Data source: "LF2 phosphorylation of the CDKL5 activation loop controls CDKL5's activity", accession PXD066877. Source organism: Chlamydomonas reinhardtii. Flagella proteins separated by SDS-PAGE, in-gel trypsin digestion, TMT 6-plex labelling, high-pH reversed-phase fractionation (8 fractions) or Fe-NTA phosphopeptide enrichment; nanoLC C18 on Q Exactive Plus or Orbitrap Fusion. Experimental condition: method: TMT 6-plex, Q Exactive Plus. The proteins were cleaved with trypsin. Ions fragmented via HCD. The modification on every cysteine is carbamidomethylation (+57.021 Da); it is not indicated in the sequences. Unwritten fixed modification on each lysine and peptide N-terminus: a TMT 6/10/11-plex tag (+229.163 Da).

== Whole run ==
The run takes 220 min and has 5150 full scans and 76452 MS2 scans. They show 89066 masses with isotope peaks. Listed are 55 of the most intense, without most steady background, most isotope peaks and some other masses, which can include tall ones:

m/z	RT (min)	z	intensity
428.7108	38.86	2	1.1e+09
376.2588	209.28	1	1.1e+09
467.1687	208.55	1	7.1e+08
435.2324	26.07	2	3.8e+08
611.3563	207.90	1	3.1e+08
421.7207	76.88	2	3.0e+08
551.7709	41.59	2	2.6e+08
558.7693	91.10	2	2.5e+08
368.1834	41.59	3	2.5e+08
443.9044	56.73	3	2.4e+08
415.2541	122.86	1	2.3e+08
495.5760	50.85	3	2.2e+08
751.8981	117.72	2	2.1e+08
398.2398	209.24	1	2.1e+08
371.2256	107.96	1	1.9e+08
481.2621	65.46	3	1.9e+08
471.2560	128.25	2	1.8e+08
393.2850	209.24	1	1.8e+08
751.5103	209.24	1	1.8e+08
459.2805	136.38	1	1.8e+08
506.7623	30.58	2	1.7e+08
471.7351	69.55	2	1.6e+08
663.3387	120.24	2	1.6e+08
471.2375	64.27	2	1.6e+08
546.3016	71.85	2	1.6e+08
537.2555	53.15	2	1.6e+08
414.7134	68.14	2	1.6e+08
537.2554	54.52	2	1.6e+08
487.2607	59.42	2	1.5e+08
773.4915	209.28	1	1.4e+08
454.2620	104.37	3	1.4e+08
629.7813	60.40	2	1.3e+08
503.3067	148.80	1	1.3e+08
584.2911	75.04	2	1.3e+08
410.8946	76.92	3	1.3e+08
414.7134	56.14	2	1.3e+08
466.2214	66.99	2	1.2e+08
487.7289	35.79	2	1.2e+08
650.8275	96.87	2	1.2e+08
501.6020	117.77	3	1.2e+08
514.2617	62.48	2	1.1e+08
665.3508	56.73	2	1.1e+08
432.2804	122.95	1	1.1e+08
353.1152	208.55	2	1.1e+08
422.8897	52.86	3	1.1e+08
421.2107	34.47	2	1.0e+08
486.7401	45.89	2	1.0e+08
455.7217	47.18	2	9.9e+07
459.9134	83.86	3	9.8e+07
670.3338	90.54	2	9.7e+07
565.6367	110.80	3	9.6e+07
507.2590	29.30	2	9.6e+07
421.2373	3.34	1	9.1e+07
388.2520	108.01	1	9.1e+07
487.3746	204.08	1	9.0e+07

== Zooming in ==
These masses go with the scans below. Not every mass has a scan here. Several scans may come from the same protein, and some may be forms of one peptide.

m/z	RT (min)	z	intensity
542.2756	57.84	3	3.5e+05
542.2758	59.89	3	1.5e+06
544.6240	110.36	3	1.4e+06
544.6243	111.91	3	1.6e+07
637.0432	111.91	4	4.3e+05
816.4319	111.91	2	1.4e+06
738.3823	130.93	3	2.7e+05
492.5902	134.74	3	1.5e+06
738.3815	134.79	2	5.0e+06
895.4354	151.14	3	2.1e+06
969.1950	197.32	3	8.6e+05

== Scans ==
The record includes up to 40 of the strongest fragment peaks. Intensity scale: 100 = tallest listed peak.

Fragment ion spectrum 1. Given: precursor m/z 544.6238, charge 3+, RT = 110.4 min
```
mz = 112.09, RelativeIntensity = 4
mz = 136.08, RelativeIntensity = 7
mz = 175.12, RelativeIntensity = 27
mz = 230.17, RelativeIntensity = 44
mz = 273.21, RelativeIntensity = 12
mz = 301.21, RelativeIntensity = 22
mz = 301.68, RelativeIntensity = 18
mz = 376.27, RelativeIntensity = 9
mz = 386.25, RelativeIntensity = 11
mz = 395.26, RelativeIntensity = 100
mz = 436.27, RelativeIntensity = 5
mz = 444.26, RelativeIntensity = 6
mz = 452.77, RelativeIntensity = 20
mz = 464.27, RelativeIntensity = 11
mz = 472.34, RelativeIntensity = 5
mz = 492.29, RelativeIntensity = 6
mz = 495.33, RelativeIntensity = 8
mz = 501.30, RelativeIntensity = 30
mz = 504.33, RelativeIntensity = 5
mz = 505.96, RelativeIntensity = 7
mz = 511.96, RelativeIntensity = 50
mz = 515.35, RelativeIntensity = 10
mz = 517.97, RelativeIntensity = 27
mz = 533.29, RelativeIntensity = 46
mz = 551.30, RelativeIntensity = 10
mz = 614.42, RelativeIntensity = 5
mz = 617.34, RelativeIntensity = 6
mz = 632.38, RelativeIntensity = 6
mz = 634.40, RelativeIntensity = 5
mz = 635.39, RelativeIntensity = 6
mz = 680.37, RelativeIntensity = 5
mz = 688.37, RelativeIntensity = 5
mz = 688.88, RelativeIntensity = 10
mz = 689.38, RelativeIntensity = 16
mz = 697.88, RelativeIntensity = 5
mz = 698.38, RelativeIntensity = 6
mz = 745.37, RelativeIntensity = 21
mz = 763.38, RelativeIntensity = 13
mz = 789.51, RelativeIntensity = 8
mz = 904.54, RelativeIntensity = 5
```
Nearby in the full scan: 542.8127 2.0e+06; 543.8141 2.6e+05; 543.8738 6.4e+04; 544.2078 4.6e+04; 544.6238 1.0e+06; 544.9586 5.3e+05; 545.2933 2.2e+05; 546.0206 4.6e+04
Identified fragments:
112.09	imm R-NH3
136.08	imm Y
175.12	y1
230.17	intact tag
273.21	a1
301.21	b1
386.25	y5-H2O++
395.26	y5++
436.27	a2
444.26	y6-NH3++
452.77	y6++
464.27	b2
492.29	y7-H2O++
501.30	y7++
511.96	p-H3PO4+++
515.35	y2-NH3
533.29	b3-H3PO4
614.42	y3-NH3
617.34	y9-H3PO4++
745.37	b5-H3PO4
789.51	y5
904.54	y6
Possible peptides: {"AYS[Phospho]PDGTVKR": "99%"}
From: Uncharacterized protein (CHLRE_04g216000v5, A0A2K3DTQ6)

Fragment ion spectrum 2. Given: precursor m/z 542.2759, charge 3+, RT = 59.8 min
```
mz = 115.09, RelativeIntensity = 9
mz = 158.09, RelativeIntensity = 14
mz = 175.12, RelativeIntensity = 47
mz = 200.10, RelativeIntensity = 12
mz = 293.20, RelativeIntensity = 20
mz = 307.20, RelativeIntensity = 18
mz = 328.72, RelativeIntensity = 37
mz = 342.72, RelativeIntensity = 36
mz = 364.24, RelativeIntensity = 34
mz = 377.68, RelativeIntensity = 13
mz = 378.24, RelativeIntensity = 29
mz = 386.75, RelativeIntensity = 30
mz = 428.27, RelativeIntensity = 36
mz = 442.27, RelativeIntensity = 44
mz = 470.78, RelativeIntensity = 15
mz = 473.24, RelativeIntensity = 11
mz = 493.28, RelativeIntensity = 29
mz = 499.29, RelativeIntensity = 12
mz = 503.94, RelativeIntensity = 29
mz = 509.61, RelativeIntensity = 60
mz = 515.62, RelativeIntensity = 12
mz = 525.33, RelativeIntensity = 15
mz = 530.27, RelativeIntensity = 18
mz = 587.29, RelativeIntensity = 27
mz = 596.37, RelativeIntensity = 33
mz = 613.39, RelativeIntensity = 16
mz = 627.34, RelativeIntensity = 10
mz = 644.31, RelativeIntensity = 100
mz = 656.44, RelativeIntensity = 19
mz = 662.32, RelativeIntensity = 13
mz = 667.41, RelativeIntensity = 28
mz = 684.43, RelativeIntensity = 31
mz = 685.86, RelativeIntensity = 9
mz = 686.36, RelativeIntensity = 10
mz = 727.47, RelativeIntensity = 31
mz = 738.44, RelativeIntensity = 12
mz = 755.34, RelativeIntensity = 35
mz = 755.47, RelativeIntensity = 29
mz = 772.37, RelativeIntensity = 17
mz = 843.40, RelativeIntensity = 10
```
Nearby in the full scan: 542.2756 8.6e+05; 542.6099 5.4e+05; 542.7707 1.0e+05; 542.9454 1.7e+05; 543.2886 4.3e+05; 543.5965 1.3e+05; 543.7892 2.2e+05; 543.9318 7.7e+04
Identified fragments:
158.09	y1-NH3
175.12	y1
200.10	internal AQ
307.20	b4++
342.72	b5++
378.24	b6++
442.27	b7++
470.78	b8++
473.24	y5-H3PO4
499.29	b9++
509.61	p-H3PO4+++
525.33	b3-NH3
530.27	y6-H3PO4
587.29	y7-H3PO4
596.37	b4-NH3
613.39	b4
644.31	y8-H3PO4
656.44	a5
667.41	b5-NH3
684.43	b5
727.47	a6
738.44	b6-NH3
755.47	b6
772.37	y9-H3PO4
843.40	y10-H3PO4
Possible peptides: {"RGVAAAQGGGGS[Phospho]TAR": "70%", "RGVAAAQGGGGST[Phospho]AR": "25%"}
Localization is not certain.
From: Uncharacterized protein (CHLRE_04g216000v5, A0A2K3DTQ6)

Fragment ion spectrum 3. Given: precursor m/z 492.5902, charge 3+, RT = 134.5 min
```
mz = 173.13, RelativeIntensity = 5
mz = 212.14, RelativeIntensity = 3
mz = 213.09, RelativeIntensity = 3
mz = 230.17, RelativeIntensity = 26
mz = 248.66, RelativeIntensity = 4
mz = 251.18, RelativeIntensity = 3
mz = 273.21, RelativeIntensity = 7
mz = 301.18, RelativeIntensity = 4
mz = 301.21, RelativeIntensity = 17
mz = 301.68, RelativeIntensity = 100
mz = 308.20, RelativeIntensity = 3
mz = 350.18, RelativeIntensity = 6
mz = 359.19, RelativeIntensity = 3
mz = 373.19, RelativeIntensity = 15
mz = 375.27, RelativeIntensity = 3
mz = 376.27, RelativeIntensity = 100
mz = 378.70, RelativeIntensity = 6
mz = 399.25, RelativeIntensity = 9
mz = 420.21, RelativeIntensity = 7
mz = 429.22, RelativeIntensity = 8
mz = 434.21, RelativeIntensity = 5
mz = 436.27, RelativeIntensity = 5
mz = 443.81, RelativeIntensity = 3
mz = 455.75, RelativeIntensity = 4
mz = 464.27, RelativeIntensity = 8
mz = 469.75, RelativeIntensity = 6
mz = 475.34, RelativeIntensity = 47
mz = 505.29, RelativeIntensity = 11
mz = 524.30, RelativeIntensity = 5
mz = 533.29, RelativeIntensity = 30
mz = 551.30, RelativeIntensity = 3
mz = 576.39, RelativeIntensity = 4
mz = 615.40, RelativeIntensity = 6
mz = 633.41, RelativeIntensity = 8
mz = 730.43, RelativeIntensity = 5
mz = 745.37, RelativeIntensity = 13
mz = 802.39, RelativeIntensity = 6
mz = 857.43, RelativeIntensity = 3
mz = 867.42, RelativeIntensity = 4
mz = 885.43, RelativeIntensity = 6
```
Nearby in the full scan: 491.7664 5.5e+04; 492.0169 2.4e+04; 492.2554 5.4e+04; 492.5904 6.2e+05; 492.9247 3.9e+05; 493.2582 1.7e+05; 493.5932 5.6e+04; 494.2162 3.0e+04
Against scan 1, this peptide measures about 156.10 Da lighter. The peaks in common include scan 1's b1 and b2. Moved by the same mass: that scan's y5 to 633.41 (y4 here).
Identified fragments:
213.09	internal PD
230.17	intact tag
273.21	a1
301.21	b1
308.20	y4-H2O++
376.27	y1
436.27	a2
464.27	b2
475.34	y2
533.29	b3-H3PO4
576.39	y3
615.40	y4-H2O
633.41	y4
730.43	y5-H2O
745.37	b5-H3PO4
802.39	b6-H3PO4
Possible peptides: {"AYS[Phospho]PDGTVK": "99%"}
From: Uncharacterized protein (CHLRE_04g216000v5, A0A2K3DTQ6)

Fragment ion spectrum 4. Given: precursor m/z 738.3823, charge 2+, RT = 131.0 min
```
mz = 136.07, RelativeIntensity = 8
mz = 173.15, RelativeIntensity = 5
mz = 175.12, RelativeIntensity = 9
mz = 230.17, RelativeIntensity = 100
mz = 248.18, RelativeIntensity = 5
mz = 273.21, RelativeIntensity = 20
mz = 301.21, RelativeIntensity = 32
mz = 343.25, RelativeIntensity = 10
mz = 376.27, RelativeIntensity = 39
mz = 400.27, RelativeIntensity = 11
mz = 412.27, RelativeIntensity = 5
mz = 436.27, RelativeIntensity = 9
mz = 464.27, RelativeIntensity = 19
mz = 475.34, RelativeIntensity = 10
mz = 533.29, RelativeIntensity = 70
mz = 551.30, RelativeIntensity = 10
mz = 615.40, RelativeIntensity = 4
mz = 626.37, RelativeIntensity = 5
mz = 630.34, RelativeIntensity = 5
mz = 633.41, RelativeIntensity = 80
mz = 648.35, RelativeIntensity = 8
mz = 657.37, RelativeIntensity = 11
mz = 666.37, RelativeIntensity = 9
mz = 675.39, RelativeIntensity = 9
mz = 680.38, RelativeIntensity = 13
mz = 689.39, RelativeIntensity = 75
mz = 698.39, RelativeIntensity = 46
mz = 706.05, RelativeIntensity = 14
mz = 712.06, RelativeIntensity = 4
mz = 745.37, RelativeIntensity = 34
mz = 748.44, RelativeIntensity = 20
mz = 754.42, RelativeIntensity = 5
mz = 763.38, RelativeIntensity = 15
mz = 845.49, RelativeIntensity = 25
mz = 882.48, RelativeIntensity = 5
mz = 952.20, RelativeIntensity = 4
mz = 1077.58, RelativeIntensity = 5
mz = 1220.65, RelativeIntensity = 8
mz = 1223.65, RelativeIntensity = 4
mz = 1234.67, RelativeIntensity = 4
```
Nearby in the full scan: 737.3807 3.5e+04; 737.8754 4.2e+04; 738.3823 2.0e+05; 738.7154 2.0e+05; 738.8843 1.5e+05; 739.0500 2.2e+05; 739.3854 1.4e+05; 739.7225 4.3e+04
The same neutral mass as scan 3, at another charge, but 3 min earlier. The peaks in common include scan 3's b1, b2, y1, y2 and y4.
Identified fragments:
136.07	imm Y
230.17	intact tag
273.21	a1
301.21	b1
376.27	y1
436.27	a2
464.27	b2
475.34	y2
533.29	b3-H3PO4
615.40	y4-H2O
630.34	b4-H3PO4
633.41	y4
689.39	p-H3PO4++
745.37	b5-H3PO4
748.44	y5
845.49	y6
1077.58	y8-H3PO4
Possible peptides: {"AYS[Phospho]PDGTVK": "99%"}
From: Uncharacterized protein (CHLRE_04g216000v5, A0A2K3DTQ6)

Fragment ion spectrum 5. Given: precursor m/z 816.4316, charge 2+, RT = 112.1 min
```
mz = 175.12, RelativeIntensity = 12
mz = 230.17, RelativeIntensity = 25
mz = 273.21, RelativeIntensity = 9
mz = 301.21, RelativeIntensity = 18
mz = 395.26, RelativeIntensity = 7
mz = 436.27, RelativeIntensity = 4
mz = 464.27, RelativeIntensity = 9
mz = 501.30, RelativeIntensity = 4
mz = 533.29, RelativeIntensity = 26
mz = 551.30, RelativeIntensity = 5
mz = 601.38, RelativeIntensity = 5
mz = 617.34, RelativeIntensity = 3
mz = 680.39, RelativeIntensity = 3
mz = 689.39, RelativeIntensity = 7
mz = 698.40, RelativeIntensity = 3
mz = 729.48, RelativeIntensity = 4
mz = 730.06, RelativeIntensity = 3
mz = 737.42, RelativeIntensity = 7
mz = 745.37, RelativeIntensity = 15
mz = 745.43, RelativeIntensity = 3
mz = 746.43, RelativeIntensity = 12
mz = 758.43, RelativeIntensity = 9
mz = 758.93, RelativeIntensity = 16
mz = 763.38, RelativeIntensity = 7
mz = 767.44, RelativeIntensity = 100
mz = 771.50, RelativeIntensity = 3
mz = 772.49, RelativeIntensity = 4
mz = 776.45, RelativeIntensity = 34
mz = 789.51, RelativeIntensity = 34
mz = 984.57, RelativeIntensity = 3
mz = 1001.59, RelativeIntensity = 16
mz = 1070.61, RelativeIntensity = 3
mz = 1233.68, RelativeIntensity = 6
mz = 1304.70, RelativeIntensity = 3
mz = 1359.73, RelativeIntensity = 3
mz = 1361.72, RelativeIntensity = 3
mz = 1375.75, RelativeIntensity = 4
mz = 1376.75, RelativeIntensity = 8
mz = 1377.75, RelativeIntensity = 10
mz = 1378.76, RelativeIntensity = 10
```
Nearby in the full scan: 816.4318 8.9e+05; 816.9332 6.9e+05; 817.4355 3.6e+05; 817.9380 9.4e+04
Same neutral mass as scan 1, at another charge, but 2 min later. Recurring here: scan 1's b1, b2, y1, y5, y5++ and y7++.
Identified fragments:
175.12	y1
230.17	intact tag
273.21	a1
301.21	b1
395.26	y5++
436.27	a2
464.27	b2
501.30	y7++
533.29	b3-H3PO4
617.34	y9-H3PO4++
680.39	b9-H3PO4++
745.37	b5-H3PO4
767.44	p-H3PO4++
771.50	y5-H2O
772.49	y5-NH3
789.51	y5
984.57	y7-NH3
1001.59	y7
1070.61	y8-H3PO4
1233.68	y9-H3PO4
Possible peptides: {"AYS[Phospho]PDGTVKR": "99%"}
From: Uncharacterized protein (CHLRE_04g216000v5, A0A2K3DTQ6)

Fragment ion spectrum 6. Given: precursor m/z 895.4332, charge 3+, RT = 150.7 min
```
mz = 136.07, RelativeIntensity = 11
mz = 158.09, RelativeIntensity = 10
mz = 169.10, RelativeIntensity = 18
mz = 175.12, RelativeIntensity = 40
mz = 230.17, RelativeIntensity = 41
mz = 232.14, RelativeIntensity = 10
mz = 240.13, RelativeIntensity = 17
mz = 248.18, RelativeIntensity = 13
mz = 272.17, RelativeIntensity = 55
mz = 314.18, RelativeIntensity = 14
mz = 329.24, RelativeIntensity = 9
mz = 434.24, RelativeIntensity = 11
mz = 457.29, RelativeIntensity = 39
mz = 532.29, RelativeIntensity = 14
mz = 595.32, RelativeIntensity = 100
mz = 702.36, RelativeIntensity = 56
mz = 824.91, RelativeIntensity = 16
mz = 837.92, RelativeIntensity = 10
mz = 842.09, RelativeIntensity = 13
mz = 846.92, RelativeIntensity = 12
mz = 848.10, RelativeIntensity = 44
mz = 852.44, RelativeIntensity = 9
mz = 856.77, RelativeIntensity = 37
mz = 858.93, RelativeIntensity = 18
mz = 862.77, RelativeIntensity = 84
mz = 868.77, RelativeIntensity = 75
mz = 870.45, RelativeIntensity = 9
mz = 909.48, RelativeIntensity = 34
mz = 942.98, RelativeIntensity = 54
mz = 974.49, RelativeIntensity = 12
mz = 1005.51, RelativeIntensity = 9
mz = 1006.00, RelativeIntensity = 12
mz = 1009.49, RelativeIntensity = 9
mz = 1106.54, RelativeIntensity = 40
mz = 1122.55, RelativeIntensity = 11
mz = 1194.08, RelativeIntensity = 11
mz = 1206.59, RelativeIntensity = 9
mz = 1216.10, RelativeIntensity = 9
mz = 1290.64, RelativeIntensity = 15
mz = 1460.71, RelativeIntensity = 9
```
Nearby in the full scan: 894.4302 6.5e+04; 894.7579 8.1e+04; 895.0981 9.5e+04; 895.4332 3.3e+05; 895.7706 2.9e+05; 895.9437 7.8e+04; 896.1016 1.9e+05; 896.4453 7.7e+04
Identified fragments:
136.07	imm Y
158.09	y1-NH3
169.10	internal PA
175.12	y1
230.17	intact tag
232.14	y2
240.13	internal APA
314.18	y3-NH3
532.29	b4
595.32	y5
702.36	b6-H3PO4
846.92	b17-H3PO4++
858.93	y17++
862.77	p-H3PO4+++
870.45	b8-H3PO4
942.98	y19++
1009.49	y9
1106.54	y10
1206.59	b24-H3PO4++
1460.71	y14-NH3
Possible peptides: {"GSGTTS[Phospho]PAPAAGTGRPDLADTYVGR": "80%", "GSGTT[Phospho]SPAPAAGTGRPDLADTYVGR": "10%"}
Localization is not certain.
From: Uncharacterized protein (CHLRE_04g216000v5, A0A2K3DTQ6)

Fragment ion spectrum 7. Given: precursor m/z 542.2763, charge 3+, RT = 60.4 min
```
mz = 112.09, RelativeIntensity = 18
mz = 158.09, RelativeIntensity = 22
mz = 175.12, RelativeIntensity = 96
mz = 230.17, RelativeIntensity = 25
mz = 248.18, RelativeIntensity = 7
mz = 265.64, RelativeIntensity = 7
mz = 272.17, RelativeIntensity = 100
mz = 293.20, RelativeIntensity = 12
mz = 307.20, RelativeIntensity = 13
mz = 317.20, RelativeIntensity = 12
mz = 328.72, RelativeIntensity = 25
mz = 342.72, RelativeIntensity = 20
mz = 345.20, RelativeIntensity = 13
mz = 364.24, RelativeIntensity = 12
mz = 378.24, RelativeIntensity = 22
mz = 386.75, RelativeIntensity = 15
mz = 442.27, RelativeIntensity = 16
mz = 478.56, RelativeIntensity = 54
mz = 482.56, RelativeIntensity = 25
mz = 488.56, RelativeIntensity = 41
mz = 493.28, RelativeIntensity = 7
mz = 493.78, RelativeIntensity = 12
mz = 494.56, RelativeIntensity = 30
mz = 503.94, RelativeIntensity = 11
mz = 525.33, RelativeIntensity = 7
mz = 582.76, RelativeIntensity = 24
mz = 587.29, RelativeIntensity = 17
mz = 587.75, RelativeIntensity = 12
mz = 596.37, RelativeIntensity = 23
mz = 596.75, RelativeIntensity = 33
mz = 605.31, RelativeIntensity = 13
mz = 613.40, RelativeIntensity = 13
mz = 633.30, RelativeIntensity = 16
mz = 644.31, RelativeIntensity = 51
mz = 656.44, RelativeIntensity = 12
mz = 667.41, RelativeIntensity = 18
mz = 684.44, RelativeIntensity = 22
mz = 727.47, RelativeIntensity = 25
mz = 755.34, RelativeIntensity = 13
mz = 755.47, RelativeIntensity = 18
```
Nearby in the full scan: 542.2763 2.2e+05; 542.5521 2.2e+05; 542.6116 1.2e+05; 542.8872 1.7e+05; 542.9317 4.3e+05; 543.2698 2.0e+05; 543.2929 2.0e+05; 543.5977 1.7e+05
Identified fragments:
112.09	imm R-NH3
158.09	y1-NH3
175.12	y1
230.17	intact tag
265.64	y6-H3PO4++
307.20	b4++
342.72	b5++
378.24	b6++
442.27	b7++
525.33	b3-NH3
582.76	y13-H2O++
587.29	y7-H3PO4
596.37	b4-NH3
613.40	b4
644.31	y8-H3PO4
656.44	a5
667.41	b5-NH3
684.44	b5
727.47	a6
755.47	b6
Possible peptides: {"RGVAAAQGGGGS[Phospho]TAR": "75%", "RGVAAAQGGGGST[Phospho]AR": "20%"}
Localization is not certain.
From: Uncharacterized protein (CHLRE_04g216000v5, A0A2K3DTQ6)

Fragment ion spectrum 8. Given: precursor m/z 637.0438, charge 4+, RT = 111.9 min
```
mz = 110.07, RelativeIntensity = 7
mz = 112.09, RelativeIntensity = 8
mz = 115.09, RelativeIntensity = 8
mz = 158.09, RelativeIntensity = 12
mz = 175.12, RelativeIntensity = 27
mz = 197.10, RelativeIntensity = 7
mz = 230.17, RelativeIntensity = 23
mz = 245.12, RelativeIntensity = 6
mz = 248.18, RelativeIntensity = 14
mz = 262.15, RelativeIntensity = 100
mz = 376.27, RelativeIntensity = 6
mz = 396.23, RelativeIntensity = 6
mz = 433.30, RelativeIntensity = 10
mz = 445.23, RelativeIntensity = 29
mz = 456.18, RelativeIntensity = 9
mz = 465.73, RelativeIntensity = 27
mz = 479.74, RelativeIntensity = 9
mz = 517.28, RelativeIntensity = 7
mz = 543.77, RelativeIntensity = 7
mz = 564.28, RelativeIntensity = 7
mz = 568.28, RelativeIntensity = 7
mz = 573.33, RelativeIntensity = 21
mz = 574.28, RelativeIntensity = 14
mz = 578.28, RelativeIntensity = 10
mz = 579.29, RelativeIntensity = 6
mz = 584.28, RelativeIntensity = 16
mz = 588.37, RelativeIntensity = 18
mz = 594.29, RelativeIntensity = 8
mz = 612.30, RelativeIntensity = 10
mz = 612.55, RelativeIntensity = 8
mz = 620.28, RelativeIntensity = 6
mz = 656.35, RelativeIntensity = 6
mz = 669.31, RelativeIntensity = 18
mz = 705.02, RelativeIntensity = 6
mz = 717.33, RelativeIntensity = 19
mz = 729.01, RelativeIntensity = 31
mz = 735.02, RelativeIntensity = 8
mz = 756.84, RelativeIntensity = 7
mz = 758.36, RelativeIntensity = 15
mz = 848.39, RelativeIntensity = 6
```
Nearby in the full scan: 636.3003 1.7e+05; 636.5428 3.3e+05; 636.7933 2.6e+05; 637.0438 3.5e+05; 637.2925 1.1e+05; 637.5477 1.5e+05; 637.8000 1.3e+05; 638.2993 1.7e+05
Identified fragments:
112.09	imm R-NH3
158.09	y1-NH3
175.12	y1
230.17	intact tag
245.12	y2-NH3
262.15	y2
445.23	b6++
456.18	internal PGWD
465.73	y8++
479.74	b7-H3PO4++
517.28	b3
543.77	b9-H3PO4++
579.29	b10-H3PO4++
620.28	y5
656.35	b4-NH3
717.33	y6
758.36	b14-H3PO4++
Possible peptides: {"TGERTDS[Phospho]AGAVGSDGRPGWDSR via the M+2 peak": "80%", "TGERT[Phospho]DSAGAVGSDGRPGWDSR via the M+2 peak": "5%"}
Localization is not certain.
From: Uncharacterized protein (CHLRE_04g216000v5, A0A2K3DTQ6)

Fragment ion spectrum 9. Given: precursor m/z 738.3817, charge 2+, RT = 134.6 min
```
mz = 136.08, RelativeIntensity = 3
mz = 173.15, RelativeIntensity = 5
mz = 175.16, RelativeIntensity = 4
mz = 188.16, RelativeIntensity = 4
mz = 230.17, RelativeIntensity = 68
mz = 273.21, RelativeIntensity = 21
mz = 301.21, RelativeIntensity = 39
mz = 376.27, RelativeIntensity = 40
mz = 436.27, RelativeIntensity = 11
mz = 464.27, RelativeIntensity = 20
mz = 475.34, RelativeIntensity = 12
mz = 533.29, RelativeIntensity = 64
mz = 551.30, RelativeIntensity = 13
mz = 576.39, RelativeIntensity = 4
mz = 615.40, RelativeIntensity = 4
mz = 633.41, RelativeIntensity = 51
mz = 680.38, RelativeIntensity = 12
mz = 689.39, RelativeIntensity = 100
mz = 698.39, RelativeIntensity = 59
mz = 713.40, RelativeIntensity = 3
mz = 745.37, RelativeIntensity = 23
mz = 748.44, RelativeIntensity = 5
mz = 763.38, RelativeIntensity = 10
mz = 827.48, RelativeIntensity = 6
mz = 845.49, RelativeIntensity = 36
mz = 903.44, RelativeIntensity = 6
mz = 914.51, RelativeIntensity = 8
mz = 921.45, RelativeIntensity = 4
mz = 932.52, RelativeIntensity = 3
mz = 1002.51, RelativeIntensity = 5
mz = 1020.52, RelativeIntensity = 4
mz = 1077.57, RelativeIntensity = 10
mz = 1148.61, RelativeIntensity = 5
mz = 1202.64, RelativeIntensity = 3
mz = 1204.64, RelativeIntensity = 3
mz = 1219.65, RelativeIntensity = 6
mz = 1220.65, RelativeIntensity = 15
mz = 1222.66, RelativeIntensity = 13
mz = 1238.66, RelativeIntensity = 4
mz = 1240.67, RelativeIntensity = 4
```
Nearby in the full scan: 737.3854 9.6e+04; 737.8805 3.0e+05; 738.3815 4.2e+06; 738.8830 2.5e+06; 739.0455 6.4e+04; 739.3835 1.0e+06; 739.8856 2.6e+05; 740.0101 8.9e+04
The same neutral mass as scan 3, at another charge and at about the same time. Shared peaks include scan 3's b1, b2, y1, y2, y3 and y4.
Identified fragments:
136.08	imm Y
230.17	intact tag
273.21	a1
301.21	b1
376.27	y1
436.27	a2
464.27	b2
475.34	y2
533.29	b3-H3PO4
576.39	y3
615.40	y4-H2O
633.41	y4
689.39	p-H3PO4++
745.37	b5-H3PO4
748.44	y5
827.48	y6-H2O
845.49	y6
903.44	b7-H3PO4
914.51	y7-H3PO4
1002.51	b8-H3PO4
1077.57	y8-H3PO4
Possible peptides: {"AYS[Phospho]PDGTVK": "99%"}
From: Uncharacterized protein (CHLRE_04g216000v5, A0A2K3DTQ6)

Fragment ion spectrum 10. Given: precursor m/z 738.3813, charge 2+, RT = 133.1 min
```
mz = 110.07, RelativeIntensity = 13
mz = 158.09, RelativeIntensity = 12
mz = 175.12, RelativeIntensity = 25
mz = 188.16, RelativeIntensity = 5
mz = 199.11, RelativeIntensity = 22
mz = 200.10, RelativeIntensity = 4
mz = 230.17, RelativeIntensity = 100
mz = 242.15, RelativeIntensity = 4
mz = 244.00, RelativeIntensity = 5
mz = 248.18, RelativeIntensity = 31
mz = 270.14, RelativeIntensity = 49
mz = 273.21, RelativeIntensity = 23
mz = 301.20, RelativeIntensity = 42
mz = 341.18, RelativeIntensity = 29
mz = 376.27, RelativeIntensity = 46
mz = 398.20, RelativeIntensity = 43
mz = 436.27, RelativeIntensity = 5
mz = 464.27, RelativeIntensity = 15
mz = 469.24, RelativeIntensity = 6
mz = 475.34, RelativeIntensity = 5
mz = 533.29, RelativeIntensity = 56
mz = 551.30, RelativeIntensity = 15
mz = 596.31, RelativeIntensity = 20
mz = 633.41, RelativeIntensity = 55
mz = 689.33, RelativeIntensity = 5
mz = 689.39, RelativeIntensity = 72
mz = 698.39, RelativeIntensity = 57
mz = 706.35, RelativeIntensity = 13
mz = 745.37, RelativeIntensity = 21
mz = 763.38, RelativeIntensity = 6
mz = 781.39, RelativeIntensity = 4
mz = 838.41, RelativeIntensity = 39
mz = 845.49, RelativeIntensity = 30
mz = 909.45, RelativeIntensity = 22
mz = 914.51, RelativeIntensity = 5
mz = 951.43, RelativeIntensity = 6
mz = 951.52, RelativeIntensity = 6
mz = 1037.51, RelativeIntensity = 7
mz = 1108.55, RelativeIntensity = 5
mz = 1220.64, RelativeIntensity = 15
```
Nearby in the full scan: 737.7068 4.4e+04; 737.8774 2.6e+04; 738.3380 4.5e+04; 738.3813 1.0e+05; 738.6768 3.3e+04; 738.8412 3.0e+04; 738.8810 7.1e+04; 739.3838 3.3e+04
Same neutral mass as scan 3, in a different charge state. The peaks in common include that scan's b1, b2, y1, y2 and y4.
Identified fragments:
230.17	intact tag
273.21	a1
301.20	b1
376.27	y1
436.27	a2
464.27	b2
475.34	y2
533.29	b3-H3PO4
633.41	y4
689.39	p-H3PO4++
745.37	b5-H3PO4
845.49	y6
914.51	y7-H3PO4
Possible peptides: {"AYS[Phospho]PDGTVK": "99%"}
From: Uncharacterized protein (CHLRE_04g216000v5, A0A2K3DTQ6)

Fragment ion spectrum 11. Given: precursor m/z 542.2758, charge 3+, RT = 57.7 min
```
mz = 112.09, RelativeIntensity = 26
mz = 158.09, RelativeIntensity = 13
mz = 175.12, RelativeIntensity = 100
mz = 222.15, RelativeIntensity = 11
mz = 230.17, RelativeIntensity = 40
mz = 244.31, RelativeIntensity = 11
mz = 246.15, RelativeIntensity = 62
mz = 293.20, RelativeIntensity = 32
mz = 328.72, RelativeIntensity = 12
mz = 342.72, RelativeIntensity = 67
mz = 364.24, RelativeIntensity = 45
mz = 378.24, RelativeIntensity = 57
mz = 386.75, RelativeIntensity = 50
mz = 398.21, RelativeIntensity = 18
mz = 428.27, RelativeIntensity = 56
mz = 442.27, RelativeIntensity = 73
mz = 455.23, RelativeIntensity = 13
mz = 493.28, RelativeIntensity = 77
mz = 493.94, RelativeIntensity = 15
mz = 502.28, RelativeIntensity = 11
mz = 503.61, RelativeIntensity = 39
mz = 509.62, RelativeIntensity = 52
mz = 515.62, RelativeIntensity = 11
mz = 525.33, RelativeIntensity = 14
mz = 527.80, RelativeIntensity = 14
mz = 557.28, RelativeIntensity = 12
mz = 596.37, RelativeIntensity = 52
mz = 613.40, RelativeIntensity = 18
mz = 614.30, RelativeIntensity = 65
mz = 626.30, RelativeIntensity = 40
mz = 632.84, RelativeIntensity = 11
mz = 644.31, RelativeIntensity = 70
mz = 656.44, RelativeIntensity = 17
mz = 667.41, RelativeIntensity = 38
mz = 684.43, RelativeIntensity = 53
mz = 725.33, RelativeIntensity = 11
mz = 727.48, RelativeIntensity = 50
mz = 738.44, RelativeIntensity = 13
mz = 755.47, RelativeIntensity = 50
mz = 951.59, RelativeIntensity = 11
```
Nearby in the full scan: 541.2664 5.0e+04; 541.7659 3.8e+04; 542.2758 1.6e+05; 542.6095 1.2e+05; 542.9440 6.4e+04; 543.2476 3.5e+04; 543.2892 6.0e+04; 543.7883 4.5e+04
Identified fragments:
112.09	imm R-NH3
158.09	y1-NH3
175.12	y1
222.15	b2++
230.17	intact tag
246.15	y2
342.72	b5++
378.24	b6++
442.27	b7++
509.62	p-H3PO4+++
525.33	b3-NH3
527.80	b10++
596.37	b4-NH3
613.40	b4
644.31	y8-H3PO4
656.44	a5
667.41	b5-NH3
684.43	b5
727.48	a6
738.44	b6-NH3
755.47	b6
Possible peptides: {"RGVAAAQGGGGST[Phospho]AR": "85%", "RGVAAAQGGGGS[Phospho]TAR": "15%"}
Localization is not certain.
From: Uncharacterized protein (CHLRE_04g216000v5, A0A2K3DTQ6)

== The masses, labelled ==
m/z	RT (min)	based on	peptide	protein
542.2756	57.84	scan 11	RGVAAAQGGGGST[Phospho]AR (site uncertain)	Uncharacterized protein (A0A2K3DTQ6)
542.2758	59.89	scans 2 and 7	RGVAAAQGGGGS[Phospho]TAR (site uncertain)	Uncharacterized protein (A0A2K3DTQ6)
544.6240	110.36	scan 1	AYS[Phospho]PDGTVKR	Uncharacterized protein (A0A2K3DTQ6)
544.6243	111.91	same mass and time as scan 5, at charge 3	AYS[Phospho]PDGTVKR	Uncharacterized protein (A0A2K3DTQ6)
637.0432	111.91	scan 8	TGERTDS[Phospho]AGAVGSDGRPGWDSR via the M+2 peak (site uncertain)	Uncharacterized protein (A0A2K3DTQ6)
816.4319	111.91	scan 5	AYS[Phospho]PDGTVKR	Uncharacterized protein (A0A2K3DTQ6)
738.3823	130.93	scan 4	AYS[Phospho]PDGTVK	Uncharacterized protein (A0A2K3DTQ6)
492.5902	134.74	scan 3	AYS[Phospho]PDGTVK	Uncharacterized protein (A0A2K3DTQ6)
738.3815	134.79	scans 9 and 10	AYS[Phospho]PDGTVK	Uncharacterized protein (A0A2K3DTQ6)
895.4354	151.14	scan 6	GSGTTS[Phospho]PAPAAGTGRPDLADTYVGR (site uncertain)	Uncharacterized protein (A0A2K3DTQ6)
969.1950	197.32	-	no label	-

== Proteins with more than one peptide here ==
- Scans 1, 2, 3, 4, 5, 6, 7, 8, 9, 10 and 11: 5 peptides of Uncharacterized protein (CHLRE_04g216000v5, A0A2K3DTQ6). These scans cover residues 91-112, 228-262 and 333-347 of its 897 residues.